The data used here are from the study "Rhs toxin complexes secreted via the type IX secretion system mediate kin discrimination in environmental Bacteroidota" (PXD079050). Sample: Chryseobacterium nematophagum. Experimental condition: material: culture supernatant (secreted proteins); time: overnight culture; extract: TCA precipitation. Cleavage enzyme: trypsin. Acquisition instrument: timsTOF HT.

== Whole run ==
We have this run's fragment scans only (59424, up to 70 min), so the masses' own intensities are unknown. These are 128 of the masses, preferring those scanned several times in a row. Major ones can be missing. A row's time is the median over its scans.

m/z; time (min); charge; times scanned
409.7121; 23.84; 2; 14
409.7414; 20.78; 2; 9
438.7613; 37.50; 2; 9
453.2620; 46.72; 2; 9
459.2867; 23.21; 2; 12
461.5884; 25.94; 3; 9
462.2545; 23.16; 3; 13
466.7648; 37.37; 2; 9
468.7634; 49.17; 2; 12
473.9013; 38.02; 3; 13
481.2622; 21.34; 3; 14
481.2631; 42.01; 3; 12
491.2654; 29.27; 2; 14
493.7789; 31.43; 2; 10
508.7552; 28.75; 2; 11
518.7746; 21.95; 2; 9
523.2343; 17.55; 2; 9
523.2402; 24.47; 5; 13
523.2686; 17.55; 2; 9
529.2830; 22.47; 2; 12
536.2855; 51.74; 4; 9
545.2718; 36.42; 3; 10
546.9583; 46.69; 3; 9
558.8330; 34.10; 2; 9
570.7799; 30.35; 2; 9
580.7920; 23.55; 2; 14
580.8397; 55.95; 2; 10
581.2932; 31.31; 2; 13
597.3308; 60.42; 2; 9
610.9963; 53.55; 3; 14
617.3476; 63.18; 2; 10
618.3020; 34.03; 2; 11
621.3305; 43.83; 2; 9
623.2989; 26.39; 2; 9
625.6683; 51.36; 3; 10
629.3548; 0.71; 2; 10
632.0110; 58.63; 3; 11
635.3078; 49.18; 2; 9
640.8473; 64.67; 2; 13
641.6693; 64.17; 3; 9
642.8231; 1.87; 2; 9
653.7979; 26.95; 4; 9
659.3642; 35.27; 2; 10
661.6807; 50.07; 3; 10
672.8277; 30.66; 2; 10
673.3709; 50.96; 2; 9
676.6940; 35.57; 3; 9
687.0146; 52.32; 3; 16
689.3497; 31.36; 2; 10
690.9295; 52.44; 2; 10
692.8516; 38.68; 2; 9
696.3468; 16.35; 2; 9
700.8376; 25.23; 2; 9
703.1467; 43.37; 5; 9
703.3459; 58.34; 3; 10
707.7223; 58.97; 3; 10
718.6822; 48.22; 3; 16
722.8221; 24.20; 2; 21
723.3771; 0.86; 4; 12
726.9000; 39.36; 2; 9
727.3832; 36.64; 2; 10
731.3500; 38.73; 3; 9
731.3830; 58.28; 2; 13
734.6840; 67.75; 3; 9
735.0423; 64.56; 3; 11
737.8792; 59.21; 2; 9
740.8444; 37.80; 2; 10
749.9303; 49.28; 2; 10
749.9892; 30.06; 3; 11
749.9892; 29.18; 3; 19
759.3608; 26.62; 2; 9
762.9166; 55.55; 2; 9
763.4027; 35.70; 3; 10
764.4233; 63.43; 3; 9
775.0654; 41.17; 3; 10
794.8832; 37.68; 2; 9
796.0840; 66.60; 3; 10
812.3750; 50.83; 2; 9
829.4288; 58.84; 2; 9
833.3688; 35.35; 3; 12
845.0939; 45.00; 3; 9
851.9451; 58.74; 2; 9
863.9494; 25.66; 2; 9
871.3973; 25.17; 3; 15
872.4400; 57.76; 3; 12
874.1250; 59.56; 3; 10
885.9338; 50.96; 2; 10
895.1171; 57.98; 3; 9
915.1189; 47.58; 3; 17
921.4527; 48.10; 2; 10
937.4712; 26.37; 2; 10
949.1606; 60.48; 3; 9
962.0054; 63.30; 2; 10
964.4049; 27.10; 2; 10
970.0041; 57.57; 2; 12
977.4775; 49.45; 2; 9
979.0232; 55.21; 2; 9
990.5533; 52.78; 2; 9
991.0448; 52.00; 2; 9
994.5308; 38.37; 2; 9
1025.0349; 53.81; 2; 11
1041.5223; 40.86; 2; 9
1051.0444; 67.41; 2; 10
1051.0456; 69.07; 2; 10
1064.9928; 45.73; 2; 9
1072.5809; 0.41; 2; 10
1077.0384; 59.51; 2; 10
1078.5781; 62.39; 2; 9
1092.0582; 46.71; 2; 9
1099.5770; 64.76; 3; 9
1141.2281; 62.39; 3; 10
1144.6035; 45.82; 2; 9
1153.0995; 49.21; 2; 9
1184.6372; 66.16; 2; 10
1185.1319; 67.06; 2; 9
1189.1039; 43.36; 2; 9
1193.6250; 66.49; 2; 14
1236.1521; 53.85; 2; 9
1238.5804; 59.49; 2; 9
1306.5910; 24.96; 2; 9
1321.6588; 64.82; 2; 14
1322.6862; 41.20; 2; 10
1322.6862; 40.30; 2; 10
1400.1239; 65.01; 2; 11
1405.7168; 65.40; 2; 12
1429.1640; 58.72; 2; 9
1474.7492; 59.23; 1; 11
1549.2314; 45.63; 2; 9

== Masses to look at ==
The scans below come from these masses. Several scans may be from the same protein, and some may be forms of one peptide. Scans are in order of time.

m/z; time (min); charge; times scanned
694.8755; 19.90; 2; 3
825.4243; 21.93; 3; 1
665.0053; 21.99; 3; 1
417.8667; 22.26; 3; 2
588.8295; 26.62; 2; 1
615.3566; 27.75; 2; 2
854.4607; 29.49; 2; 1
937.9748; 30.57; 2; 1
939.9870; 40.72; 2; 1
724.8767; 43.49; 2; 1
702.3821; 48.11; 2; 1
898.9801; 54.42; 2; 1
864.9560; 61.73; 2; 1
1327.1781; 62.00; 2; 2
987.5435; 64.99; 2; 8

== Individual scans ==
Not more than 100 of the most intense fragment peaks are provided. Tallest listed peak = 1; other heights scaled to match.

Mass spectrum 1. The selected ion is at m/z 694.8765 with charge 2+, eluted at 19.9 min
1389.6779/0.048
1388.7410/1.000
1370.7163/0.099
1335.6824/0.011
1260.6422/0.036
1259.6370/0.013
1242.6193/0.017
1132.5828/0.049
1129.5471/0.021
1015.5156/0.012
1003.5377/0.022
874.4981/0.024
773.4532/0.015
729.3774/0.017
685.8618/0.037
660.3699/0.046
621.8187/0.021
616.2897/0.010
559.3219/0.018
Fragment assignments: y5+ = 559.3219; y6+ = 660.3699; y7+ = 773.4532; y8+ = 874.4981; y9+ = 1003.5377; y10+ = 1132.5828; y11+ = 1260.6422; b5+ = 616.2897; b6+ = 729.3774; b9+ = 1015.5156; b10+ = 1129.5471; b11+ = 1242.6193; b11++ = 621.8187; prec-H2O++ = 685.8618; prec+ = 1388.7410
Assignment: KQEETITGQNIK
Assignment confidence: almost certain
Protein: Clp protease ClpP (D1632_15465, A0A3M7LBQ8)

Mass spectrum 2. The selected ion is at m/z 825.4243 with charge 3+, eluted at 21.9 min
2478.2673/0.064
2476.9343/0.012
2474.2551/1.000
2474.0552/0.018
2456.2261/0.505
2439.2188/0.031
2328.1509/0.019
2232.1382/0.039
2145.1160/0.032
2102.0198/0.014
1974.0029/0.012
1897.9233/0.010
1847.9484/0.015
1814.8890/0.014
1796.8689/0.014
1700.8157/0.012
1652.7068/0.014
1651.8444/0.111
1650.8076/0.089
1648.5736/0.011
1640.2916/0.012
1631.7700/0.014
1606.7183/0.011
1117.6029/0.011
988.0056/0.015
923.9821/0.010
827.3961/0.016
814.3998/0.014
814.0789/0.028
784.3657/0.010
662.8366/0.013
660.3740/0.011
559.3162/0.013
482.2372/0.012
Compared with scan 1, this peptide measures about 1085.51 Da heavier. Shared peaks include scan 1's y5+ and y6+. Shifted by that mass: that scan's b6+ to 1814.8890 (b16+ here), b11+ to 2328.1509 (b21+ here).
Fragment assignments: y5+ = 559.3162; y6+ = 660.3740; y16++ = 923.9821; y17++ = 988.0056; y19+ = 2145.1160; y20+ = 2232.1382; b16+ = 1814.8890; b21+ = 2328.1509; b5-H2O+ = 482.2372; b12-H2O++ = 662.8366; b16-H2O+ = 1796.8689; b17-H2O+ = 1897.9233; prec+ = 2474.2551
Assignment: QNSGLQSENKKQEETITGQNIK
Assignment confidence: highly likely
Protein: Clp protease ClpP (D1632_15465, A0A3M7LBQ8)

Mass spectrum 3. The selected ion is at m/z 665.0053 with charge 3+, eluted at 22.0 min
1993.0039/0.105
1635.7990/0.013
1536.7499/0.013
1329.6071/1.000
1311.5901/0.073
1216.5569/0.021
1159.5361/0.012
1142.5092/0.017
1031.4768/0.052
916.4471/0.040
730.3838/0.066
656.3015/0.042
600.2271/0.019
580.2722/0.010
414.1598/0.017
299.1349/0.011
Fragment assignments: b13+ = 1635.7990; prec+ = 1993.0039
Assignment: LSEKPLHC[Carbamidomethyl]IHQEYPNK
Assignment confidence: about even
Protein: DUF2891 domain-containing protein (D1632_09125, A0A3M7LAI5), if the peptide is right

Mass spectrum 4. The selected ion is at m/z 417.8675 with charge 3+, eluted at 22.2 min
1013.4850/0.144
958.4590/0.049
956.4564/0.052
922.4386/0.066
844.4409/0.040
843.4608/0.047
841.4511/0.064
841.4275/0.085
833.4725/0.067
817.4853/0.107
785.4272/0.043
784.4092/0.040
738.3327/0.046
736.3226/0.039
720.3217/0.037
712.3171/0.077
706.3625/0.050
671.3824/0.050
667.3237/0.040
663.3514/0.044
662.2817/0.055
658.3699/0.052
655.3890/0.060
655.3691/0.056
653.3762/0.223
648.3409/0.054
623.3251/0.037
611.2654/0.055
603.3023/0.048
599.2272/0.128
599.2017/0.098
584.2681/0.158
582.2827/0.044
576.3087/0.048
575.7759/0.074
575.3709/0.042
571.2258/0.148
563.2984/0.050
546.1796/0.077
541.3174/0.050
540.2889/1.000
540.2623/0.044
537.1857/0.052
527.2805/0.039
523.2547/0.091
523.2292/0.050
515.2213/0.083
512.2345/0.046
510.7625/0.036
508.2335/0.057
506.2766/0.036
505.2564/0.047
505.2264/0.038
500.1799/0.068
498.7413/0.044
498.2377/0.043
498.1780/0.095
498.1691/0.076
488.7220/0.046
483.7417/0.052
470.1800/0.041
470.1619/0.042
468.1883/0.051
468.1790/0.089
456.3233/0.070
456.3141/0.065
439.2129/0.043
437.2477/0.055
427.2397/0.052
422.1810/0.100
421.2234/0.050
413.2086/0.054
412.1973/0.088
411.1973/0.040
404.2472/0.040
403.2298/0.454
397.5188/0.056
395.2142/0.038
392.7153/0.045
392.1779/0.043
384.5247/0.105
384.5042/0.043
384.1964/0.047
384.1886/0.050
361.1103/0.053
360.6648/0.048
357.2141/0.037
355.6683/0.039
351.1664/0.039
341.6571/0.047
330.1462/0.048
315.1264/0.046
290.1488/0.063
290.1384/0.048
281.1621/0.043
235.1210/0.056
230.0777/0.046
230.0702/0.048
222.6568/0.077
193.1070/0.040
Fragment assignments: y2+ = 290.1488; y3+ = 403.2298; y4+ = 540.2889; y5+ = 653.3762; y6+ = 784.4092; y6++ = 392.7153; y7+ = 841.4275; y7++ = 421.2234; y8+ = 956.4564; y9+ = 1013.4850; y10++ = 575.7759; y10+++ = 384.1886; b5+ = 468.1883; b6+ = 599.2272; b7+ = 712.3171; y4-NH3+ = 523.2547; y6-NH3++ = 384.1964; y9-H2O++ = 498.2377; y9-NH3++ = 498.7413; prec-NH3+++ = 412.1973; int GDG = 230.0777; int GMIH = 439.2129
Assignment: THGDGMIHIDR
Assignment confidence: almost certain
Protein: Acetyl-CoA hydrolase/transferase family protein (D1631_15120, A0A3M7THZ5)

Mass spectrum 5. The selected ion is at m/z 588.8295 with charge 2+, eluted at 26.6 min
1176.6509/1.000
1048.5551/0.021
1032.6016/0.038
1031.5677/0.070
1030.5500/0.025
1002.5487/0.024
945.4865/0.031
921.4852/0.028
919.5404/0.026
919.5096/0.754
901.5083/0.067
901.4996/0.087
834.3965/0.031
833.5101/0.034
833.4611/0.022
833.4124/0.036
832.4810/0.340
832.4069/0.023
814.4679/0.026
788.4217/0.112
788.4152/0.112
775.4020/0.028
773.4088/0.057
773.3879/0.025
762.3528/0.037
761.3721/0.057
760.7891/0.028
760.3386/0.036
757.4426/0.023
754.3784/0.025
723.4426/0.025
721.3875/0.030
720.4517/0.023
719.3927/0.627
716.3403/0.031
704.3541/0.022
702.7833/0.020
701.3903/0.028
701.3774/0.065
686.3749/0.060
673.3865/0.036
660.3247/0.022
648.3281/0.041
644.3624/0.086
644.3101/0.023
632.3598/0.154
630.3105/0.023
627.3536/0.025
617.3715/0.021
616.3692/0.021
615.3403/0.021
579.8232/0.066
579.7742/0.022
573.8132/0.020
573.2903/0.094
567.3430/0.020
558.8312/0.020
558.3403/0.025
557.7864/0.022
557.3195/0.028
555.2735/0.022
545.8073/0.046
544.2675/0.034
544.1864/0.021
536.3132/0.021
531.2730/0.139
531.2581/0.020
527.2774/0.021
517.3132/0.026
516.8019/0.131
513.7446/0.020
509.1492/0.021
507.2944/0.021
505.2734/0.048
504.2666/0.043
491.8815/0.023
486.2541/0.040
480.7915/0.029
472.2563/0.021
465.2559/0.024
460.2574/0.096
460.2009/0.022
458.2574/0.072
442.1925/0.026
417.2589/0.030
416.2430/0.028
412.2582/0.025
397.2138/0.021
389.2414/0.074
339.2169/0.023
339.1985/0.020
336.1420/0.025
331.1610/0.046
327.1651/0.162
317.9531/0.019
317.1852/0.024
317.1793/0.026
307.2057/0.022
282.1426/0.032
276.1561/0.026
Fragment assignments: y2+ = 276.1561; y3+ = 389.2414; y4+ = 504.2666; y5+ = 632.3598; y6+ = 719.3927; y7+ = 832.4810; y8+ = 919.5096; y8++ = 460.2574; y9+ = 1032.6016; y9++ = 516.8019; b5+ = 458.2574; b7+ = 673.3865; b8+ = 788.4152; b9+ = 901.4996; b10+ = 1030.5500; y4-H2O+ = 486.2541; y5-NH3+ = 615.3403; y6-H2O+ = 701.3774; y7-H2O+ = 814.4679; y10-H2O++ = 536.3132; b4-H2O+ = 327.1651; b6-H2O+ = 527.2774; a10+ = 1002.5487; prec-H2O++ = 579.8232; prec+ = 1176.6509; int SKD = 331.1610
Assignment: SGLSISKDIEK
Assignment confidence: almost certain
Protein: DUF2891 domain-containing protein (D1632_09125, A0A3M7LAI5)

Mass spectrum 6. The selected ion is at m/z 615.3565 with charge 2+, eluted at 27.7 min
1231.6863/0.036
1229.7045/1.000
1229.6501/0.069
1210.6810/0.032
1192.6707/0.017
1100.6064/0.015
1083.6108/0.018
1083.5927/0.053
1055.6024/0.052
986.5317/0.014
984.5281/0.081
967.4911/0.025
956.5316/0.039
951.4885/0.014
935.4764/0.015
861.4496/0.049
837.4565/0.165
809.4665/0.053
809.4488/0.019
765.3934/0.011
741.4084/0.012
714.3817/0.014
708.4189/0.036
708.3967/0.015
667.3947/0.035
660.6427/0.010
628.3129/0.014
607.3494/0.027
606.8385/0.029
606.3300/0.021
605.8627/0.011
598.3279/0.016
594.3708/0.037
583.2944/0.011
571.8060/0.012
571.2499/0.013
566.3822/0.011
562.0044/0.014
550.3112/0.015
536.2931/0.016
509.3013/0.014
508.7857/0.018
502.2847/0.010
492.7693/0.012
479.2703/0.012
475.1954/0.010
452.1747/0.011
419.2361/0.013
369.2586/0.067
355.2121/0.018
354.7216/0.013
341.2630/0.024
Fragment assignments: y7+ = 861.4496; b3+ = 369.2586; b5+ = 594.3708; b6+ = 708.4189; b7+ = 837.4565; b7++ = 419.2361; b8+ = 984.5281; b8++ = 492.7693; b9+ = 1083.5927; y8-H2O+ = 956.5316; y9-H2O+ = 1055.6024; b8-NH3+ = 967.4911; a3+ = 341.2630; a5+ = 566.3822; a7+ = 809.4665; prec-NH3++ = 606.8385; prec+ = 1229.7045
Assignment: RVLPQNEFVK
Assignment confidence: almost certain
Protein: DUF2891 domain-containing protein (D1632_09125, A0A3M7LAI5)

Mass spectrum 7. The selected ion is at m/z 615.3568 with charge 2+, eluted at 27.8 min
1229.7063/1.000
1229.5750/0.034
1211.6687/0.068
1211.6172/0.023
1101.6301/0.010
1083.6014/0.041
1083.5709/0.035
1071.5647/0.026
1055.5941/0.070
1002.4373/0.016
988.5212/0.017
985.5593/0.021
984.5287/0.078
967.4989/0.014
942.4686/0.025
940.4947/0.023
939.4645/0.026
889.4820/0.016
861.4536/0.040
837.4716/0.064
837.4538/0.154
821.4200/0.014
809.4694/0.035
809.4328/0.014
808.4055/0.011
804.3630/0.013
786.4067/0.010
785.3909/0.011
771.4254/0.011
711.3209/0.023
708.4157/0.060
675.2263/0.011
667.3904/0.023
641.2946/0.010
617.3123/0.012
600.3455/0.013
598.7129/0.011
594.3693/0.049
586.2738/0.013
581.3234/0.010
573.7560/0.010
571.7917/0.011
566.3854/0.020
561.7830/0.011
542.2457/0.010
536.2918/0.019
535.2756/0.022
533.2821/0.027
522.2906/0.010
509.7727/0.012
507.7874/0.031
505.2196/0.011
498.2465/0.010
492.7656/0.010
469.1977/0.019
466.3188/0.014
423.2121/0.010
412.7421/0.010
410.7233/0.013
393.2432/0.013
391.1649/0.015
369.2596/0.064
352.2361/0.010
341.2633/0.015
Same precursor as scan 6 and at about the same time. The peaks in common include that scan's b3+, b5+, b6+, b7+, b8+, b8++, b9+ and y7+.
Fragment assignments: y3+ = 393.2432; y4+ = 522.2906; y7+ = 861.4536; b3+ = 369.2596; b4+ = 466.3188; b5+ = 594.3693; b6+ = 708.4157; b7+ = 837.4538; b8+ = 984.5287; b8++ = 492.7656; b9+ = 1083.6014; y9-H2O+ = 1055.5941; b3-NH3+ = 352.2361; b7-NH3++ = 410.7233; b8-NH3+ = 967.4989; a3+ = 341.2633
Assignment: RVLPQNEFVK
Assignment confidence: almost certain
Protein: DUF2891 domain-containing protein (D1632_09125, A0A3M7LAI5)

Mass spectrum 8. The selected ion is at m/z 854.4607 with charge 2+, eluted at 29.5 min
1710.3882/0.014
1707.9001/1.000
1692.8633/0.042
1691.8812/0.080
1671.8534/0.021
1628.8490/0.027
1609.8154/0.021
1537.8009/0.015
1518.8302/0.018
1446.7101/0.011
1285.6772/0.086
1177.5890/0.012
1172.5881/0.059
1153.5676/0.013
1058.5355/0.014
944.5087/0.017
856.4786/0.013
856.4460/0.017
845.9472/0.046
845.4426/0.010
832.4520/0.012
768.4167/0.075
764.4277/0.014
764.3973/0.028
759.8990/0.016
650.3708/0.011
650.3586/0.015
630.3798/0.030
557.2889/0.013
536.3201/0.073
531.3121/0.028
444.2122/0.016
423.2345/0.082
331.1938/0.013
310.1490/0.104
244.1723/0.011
Fragment assignments: y3+ = 331.1938; y5+ = 531.3121; y6+ = 630.3798; y9+ = 944.5087; y10+ = 1058.5355; y11+ = 1172.5881; y12+ = 1285.6772; y14++ = 768.4167; b3+ = 310.1490; b4+ = 423.2345; b5+ = 536.3201; b6+ = 650.3586; b7+ = 764.3973; b11+ = 1177.5890; y8-NH3+ = 856.4460; y14-NH3++ = 759.8990; b14-H2O+ = 1446.7101; prec-H2O++ = 845.4426; prec-NH3++ = 845.9472; prec+ = 1707.9001
Assignment: TAHIINNANEVSLSPK
Assignment confidence: almost certain
Protein: DUF2891 domain-containing protein (D1632_09125, A0A3M7LAI5)

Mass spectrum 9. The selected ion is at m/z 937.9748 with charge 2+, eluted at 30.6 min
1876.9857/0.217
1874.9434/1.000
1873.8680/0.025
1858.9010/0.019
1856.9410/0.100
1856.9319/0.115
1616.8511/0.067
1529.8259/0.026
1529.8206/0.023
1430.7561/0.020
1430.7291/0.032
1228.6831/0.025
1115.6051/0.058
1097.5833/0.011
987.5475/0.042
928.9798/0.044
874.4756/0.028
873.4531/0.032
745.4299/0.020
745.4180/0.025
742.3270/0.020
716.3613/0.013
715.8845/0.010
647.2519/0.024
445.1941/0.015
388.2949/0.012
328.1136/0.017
Fragment assignments: y3+ = 388.2949; y6+ = 745.4180; y7+ = 874.4756; y8+ = 987.5475; y9+ = 1115.6051; y10+ = 1228.6831; y12+ = 1430.7561; y12++ = 715.8845; y13+ = 1529.8206; y14+ = 1616.8511; y15++ = 873.4531; b4+ = 445.1941; b6+ = 647.2519; y9-H2O+ = 1097.5833; b3-H2O+ = 328.1136; b7-H2O+ = 742.3270; prec-H2O++ = 928.9798; prec+ = 1874.9434
Assignment: EESVSDLQLENENLKK
Assignment confidence: almost certain
Protein: Clp protease ClpP (D1632_15465, A0A3M7LBQ8)

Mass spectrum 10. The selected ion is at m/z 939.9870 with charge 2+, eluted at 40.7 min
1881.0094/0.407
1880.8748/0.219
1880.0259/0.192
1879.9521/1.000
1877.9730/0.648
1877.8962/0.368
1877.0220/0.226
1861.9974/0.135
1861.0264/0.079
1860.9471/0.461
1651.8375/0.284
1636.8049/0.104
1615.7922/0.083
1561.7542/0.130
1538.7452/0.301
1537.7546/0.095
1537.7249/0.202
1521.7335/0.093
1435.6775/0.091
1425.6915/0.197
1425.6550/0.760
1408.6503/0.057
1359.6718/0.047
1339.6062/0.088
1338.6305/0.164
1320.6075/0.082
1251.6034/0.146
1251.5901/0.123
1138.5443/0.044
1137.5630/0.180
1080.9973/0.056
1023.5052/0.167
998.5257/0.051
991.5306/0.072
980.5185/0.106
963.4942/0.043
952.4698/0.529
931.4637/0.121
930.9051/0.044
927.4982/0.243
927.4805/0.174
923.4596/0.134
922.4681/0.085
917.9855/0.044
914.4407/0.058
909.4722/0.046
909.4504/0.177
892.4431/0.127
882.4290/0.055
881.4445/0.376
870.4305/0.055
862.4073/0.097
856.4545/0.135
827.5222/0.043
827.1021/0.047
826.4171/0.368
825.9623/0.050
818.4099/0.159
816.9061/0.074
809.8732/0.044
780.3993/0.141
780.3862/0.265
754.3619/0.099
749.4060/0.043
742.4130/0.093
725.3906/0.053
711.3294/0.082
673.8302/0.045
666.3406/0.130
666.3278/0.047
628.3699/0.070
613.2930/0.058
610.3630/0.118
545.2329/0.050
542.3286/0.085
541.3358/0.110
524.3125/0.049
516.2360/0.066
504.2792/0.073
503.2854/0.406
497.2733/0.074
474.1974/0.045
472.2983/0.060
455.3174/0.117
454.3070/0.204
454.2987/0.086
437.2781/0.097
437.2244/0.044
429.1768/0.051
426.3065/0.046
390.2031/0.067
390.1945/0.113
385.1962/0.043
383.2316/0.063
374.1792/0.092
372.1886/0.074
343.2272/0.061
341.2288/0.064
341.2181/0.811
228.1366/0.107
Fragment assignments: y3+ = 390.1945; y4+ = 503.2854; y5+ = 666.3406; y6+ = 780.3862; y7+ = 881.4445; y8+ = 952.4698; y9+ = 1023.5052; y10+ = 1137.5630; y11+ = 1251.5901; y12+ = 1338.6305; y13+ = 1425.6550; y14+ = 1538.7452; y15+ = 1651.8375; y15++ = 826.4171; b2+ = 228.1366; b3+ = 341.2181; b4+ = 454.2987; b5+ = 541.3358; b6+ = 628.3699; b7+ = 742.4130; b8+ = 856.4545; b9+ = 927.4982; b10+ = 998.5257; y3-H2O+ = 372.1886; y12-H2O+ = 1320.6075; y13-NH3+ = 1408.6503; y14-NH3+ = 1521.7335; b4-NH3+ = 437.2781; b5-NH3+ = 524.3125; b6-H2O+ = 610.3630; b7-NH3+ = 725.3906; b9-H2O+ = 909.4722; b10-H2O+ = 980.5185; b13-NH3+ = 1359.6718; a4+ = 426.3065; prec-NH3++ = 931.4637
Assignment: NILLSSNNAATNYLQDK
Assignment confidence: almost certain
Protein: DUF4197 domain-containing protein (D1632_13285, A0A3M7L975)

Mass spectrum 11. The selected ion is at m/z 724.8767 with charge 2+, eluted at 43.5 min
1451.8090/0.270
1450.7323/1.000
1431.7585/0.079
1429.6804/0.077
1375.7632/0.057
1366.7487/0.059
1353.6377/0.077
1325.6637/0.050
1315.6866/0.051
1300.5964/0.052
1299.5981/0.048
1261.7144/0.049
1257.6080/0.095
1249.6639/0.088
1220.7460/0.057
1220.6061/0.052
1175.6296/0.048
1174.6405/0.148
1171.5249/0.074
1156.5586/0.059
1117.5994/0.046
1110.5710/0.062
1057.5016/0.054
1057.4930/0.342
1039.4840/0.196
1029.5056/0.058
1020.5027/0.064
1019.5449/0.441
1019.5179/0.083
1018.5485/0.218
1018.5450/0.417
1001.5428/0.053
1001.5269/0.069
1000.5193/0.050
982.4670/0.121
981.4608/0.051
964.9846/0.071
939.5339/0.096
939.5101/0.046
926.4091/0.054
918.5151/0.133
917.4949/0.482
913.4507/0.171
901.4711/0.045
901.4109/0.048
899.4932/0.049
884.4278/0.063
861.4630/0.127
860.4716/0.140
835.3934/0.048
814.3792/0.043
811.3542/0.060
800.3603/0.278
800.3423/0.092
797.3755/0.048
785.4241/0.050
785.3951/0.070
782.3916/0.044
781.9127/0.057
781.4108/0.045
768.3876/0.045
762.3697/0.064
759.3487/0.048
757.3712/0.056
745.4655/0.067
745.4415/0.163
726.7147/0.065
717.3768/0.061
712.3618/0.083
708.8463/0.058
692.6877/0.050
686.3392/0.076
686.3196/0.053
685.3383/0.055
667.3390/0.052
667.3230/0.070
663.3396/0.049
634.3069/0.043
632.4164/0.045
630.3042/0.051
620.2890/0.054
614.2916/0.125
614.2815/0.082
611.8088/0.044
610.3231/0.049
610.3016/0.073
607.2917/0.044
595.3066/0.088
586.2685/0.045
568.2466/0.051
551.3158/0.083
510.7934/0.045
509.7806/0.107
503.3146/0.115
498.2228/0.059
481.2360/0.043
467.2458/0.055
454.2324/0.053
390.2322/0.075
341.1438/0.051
Fragment assignments: none made
Assignment: unknown

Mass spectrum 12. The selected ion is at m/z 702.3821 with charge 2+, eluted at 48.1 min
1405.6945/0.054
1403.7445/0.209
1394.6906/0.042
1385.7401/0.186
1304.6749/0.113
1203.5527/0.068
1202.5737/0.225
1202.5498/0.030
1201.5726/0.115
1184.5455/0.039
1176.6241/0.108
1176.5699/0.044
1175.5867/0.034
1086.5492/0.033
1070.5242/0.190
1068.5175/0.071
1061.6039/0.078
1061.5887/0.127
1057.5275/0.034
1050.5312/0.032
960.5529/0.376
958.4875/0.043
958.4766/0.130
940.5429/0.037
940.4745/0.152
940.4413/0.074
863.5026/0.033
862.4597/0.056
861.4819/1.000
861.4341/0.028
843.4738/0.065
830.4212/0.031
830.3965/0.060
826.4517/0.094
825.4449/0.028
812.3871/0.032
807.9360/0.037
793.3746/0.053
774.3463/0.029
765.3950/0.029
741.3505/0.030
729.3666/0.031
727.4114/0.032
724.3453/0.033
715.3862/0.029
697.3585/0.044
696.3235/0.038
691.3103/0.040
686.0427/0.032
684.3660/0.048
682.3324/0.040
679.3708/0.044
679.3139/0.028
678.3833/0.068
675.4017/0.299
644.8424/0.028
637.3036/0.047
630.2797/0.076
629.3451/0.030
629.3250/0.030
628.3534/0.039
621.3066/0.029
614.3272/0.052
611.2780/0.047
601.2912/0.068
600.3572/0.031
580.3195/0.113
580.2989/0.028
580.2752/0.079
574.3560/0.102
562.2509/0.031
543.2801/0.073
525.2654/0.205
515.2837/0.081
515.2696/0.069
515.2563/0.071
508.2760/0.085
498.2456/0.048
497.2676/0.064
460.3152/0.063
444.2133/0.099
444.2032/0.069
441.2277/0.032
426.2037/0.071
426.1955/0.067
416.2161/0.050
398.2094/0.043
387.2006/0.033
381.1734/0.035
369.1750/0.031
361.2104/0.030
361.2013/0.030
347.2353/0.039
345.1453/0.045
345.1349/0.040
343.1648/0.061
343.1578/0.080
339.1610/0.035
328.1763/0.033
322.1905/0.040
Fragment assignments: y3+ = 347.2353; y4+ = 460.3152; y5+ = 574.3560; y6+ = 675.4017; y7+ = 861.4819; y8+ = 960.5529; y9+ = 1061.6039; y10+ = 1176.6241; y12+ = 1304.6749; b4+ = 343.1578; b5+ = 444.2133; b6+ = 543.2801; b7+ = 729.3666; b8+ = 830.3965; b10+ = 1057.5275; y7-H2O+ = 843.4738; y10-NH3++ = 580.2989; b5-H2O+ = 426.1955; b6-H2O+ = 525.2654; b8-H2O+ = 812.3871; a5+ = 416.2161; a6+ = 515.2837; prec+ = 1403.7445; int TVW = 387.2006
Assignment: VGADTVWTNLISK
Assignment confidence: almost certain
Protein: DUF4197 domain-containing protein (D1632_13285, A0A3M7L975)

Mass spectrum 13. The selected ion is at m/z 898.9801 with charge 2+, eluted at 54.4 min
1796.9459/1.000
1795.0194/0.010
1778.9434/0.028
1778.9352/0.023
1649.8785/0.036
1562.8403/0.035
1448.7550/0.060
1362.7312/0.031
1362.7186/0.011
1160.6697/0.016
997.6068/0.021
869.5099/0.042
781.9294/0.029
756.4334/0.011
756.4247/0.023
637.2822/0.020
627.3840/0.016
Fragment assignments: none made
Assignment: unknown

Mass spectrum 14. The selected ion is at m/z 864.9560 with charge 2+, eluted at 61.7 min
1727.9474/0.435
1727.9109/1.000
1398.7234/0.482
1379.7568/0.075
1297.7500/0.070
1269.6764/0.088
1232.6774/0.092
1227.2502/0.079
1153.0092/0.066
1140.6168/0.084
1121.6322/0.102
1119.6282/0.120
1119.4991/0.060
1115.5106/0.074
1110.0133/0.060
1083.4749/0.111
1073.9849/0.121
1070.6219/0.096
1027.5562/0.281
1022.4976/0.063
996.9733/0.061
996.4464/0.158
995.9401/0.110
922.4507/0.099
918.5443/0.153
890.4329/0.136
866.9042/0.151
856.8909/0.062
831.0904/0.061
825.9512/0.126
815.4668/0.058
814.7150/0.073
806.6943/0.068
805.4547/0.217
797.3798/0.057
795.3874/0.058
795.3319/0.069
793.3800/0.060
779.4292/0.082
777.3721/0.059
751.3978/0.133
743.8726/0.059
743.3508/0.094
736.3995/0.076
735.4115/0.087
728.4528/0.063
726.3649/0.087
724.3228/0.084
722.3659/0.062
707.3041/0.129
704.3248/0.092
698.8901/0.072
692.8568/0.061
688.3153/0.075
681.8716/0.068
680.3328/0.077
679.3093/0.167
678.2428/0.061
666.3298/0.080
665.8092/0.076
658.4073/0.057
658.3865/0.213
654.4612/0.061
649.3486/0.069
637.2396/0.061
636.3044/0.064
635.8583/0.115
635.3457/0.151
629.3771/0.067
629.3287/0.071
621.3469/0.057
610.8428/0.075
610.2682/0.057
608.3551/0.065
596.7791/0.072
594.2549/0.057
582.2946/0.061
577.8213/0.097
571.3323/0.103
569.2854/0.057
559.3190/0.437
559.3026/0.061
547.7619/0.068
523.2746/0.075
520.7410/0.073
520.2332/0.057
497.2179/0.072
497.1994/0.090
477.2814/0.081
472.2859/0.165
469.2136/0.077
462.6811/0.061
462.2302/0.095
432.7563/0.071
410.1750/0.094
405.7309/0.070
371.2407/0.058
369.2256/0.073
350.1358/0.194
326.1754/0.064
Fragment assignments: y3+ = 371.2407; y4+ = 472.2859; y5+ = 559.3190; y6+ = 658.3865; y7+ = 805.4547; y8+ = 918.5443; y10+ = 1119.6282; y11+ = 1232.6774; y12+ = 1379.7568; b3+ = 350.1358; b4+ = 497.1994; b6+ = 724.3228; y12-NH3++ = 681.8716; b6-NH3+ = 707.3041
Assignment: DSFFINSLFVSTPVR
Assignment confidence: almost certain
Protein: Acetyl-CoA hydrolase/transferase family protein (D1631_15120, A0A3M7THZ5)

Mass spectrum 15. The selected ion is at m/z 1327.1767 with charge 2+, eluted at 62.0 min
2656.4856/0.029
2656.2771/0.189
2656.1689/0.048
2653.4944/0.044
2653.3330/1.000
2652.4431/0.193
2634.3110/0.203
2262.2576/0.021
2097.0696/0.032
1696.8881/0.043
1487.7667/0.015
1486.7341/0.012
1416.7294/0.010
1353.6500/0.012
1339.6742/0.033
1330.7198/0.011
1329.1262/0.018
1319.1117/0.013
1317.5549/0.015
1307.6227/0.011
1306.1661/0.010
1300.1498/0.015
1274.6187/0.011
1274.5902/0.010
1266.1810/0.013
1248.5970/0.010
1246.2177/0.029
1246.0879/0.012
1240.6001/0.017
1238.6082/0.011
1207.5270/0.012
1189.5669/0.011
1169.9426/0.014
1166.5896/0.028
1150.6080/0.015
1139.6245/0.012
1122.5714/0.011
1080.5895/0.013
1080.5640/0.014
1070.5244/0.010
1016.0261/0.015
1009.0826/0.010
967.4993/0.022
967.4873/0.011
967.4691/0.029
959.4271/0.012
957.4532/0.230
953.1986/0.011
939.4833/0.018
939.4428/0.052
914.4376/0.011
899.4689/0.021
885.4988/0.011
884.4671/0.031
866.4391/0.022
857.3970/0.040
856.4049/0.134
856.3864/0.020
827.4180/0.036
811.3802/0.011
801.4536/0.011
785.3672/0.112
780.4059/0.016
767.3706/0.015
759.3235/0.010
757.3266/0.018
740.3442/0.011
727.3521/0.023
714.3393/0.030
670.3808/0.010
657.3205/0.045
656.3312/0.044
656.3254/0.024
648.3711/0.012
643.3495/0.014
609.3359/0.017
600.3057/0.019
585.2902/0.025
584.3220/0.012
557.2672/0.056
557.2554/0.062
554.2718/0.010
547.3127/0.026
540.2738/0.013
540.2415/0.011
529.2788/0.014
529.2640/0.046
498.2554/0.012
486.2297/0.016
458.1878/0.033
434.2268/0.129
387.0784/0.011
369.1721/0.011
Fragment assignments: y4+ = 434.2268; y5+ = 547.3127; y8+ = 866.4391; y9+ = 967.4691; y10+ = 1080.5640; y12+ = 1238.6082; y13+ = 1339.6742; y14+ = 1486.7341; y16+ = 1696.8881; y17++ = 899.4689; y20+ = 2097.0696; b5+ = 458.1878; b6+ = 557.2554; b7+ = 656.3254; b8+ = 785.3672; b9+ = 856.4049; b10+ = 957.4532; b8-H2O+ = 767.3706; b10-H2O+ = 939.4428; a6+ = 529.2640; prec+ = 2653.3330
Assignment: AAEDAVVEATPIFTSAITSMTITDAK
Assignment confidence: almost certain
Protein: DUF4197 domain-containing protein (D1632_13285, A0A3M7L975)

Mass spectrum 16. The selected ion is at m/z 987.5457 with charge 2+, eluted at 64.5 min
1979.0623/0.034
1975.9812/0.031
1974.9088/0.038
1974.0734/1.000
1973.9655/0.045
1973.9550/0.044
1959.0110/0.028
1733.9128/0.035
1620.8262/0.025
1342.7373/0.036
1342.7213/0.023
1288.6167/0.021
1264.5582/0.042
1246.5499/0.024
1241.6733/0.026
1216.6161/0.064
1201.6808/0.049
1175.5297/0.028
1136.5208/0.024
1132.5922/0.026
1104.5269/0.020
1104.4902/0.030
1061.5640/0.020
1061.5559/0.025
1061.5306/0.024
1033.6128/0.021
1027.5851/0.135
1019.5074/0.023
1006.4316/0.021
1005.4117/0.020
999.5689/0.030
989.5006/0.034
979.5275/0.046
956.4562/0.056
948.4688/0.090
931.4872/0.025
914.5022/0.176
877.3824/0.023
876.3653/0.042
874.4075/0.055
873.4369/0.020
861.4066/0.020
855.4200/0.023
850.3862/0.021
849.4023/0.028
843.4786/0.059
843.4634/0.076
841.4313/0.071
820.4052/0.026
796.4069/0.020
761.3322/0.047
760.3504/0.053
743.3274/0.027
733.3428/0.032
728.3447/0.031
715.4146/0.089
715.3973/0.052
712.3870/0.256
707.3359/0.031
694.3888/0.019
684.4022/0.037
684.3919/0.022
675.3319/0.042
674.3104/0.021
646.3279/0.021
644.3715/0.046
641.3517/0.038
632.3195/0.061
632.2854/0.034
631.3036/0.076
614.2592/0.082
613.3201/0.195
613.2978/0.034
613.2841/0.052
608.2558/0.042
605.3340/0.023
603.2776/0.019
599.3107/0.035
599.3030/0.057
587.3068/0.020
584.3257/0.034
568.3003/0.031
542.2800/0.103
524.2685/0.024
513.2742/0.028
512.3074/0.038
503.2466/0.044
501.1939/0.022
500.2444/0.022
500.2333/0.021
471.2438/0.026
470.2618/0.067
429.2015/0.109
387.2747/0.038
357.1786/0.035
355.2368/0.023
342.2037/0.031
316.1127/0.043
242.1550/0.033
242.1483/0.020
Fragment assignments: none made
Assignment: none found

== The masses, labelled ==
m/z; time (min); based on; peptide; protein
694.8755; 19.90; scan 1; KQEETITGQNIK; Clp protease ClpP (A0A3M7LBQ8)
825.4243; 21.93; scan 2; QNSGLQSENKKQEETITGQNIK; Clp protease ClpP (A0A3M7LBQ8)
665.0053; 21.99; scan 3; LSEKPLHC[Carbamidomethyl]IHQEYPNK (uncertain); DUF2891 domain-containing protein (A0A3M7LAI5), if the peptide is right
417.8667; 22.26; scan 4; THGDGMIHIDR; Acetyl-CoA hydrolase/transferase family protein (A0A3M7THZ5)
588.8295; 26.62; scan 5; SGLSISKDIEK; DUF2891 domain-containing protein (A0A3M7LAI5)
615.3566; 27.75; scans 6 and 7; RVLPQNEFVK; DUF2891 domain-containing protein (A0A3M7LAI5)
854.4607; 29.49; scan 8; TAHIINNANEVSLSPK; DUF2891 domain-containing protein (A0A3M7LAI5)
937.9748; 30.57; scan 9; EESVSDLQLENENLKK; Clp protease ClpP (A0A3M7LBQ8)
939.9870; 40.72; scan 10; NILLSSNNAATNYLQDK; DUF4197 domain-containing protein (A0A3M7L975)
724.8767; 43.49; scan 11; no label; -
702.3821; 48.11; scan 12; VGADTVWTNLISK; DUF4197 domain-containing protein (A0A3M7L975)
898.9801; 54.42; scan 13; no label; -
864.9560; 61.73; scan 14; DSFFINSLFVSTPVR; Acetyl-CoA hydrolase/transferase family protein (A0A3M7THZ5)
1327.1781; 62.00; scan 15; AAEDAVVEATPIFTSAITSMTITDAK; DUF4197 domain-containing protein (A0A3M7L975)
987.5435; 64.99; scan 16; no label; -

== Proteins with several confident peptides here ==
- Scans 1, 2 and 9: 3 peptides of Clp protease ClpP (D1632_15465, A0A3M7LBQ8). These scans cover residues 285-300 and 308-329 of its 377 residues.
- Scans 4 and 14: 2 peptides of Acetyl-CoA hydrolase/transferase family protein (D1631_15120, A0A3M7THZ5). These scans cover residues 66-80 and 155-165 of its 425 residues.
- Scans 5, 6, 7 and 8: 3 peptides of DUF2891 domain-containing protein (D1632_09125, A0A3M7LAI5). These scans cover residues 47-62, 92-102 and 251-260 of its 355 residues. Scan 3 may belong here too.
- Scans 10, 12 and 15: 3 peptides of DUF4197 domain-containing protein (D1632_13285, A0A3M7L975). These scans cover residues 134-176 and 196-208 of its 266 residues.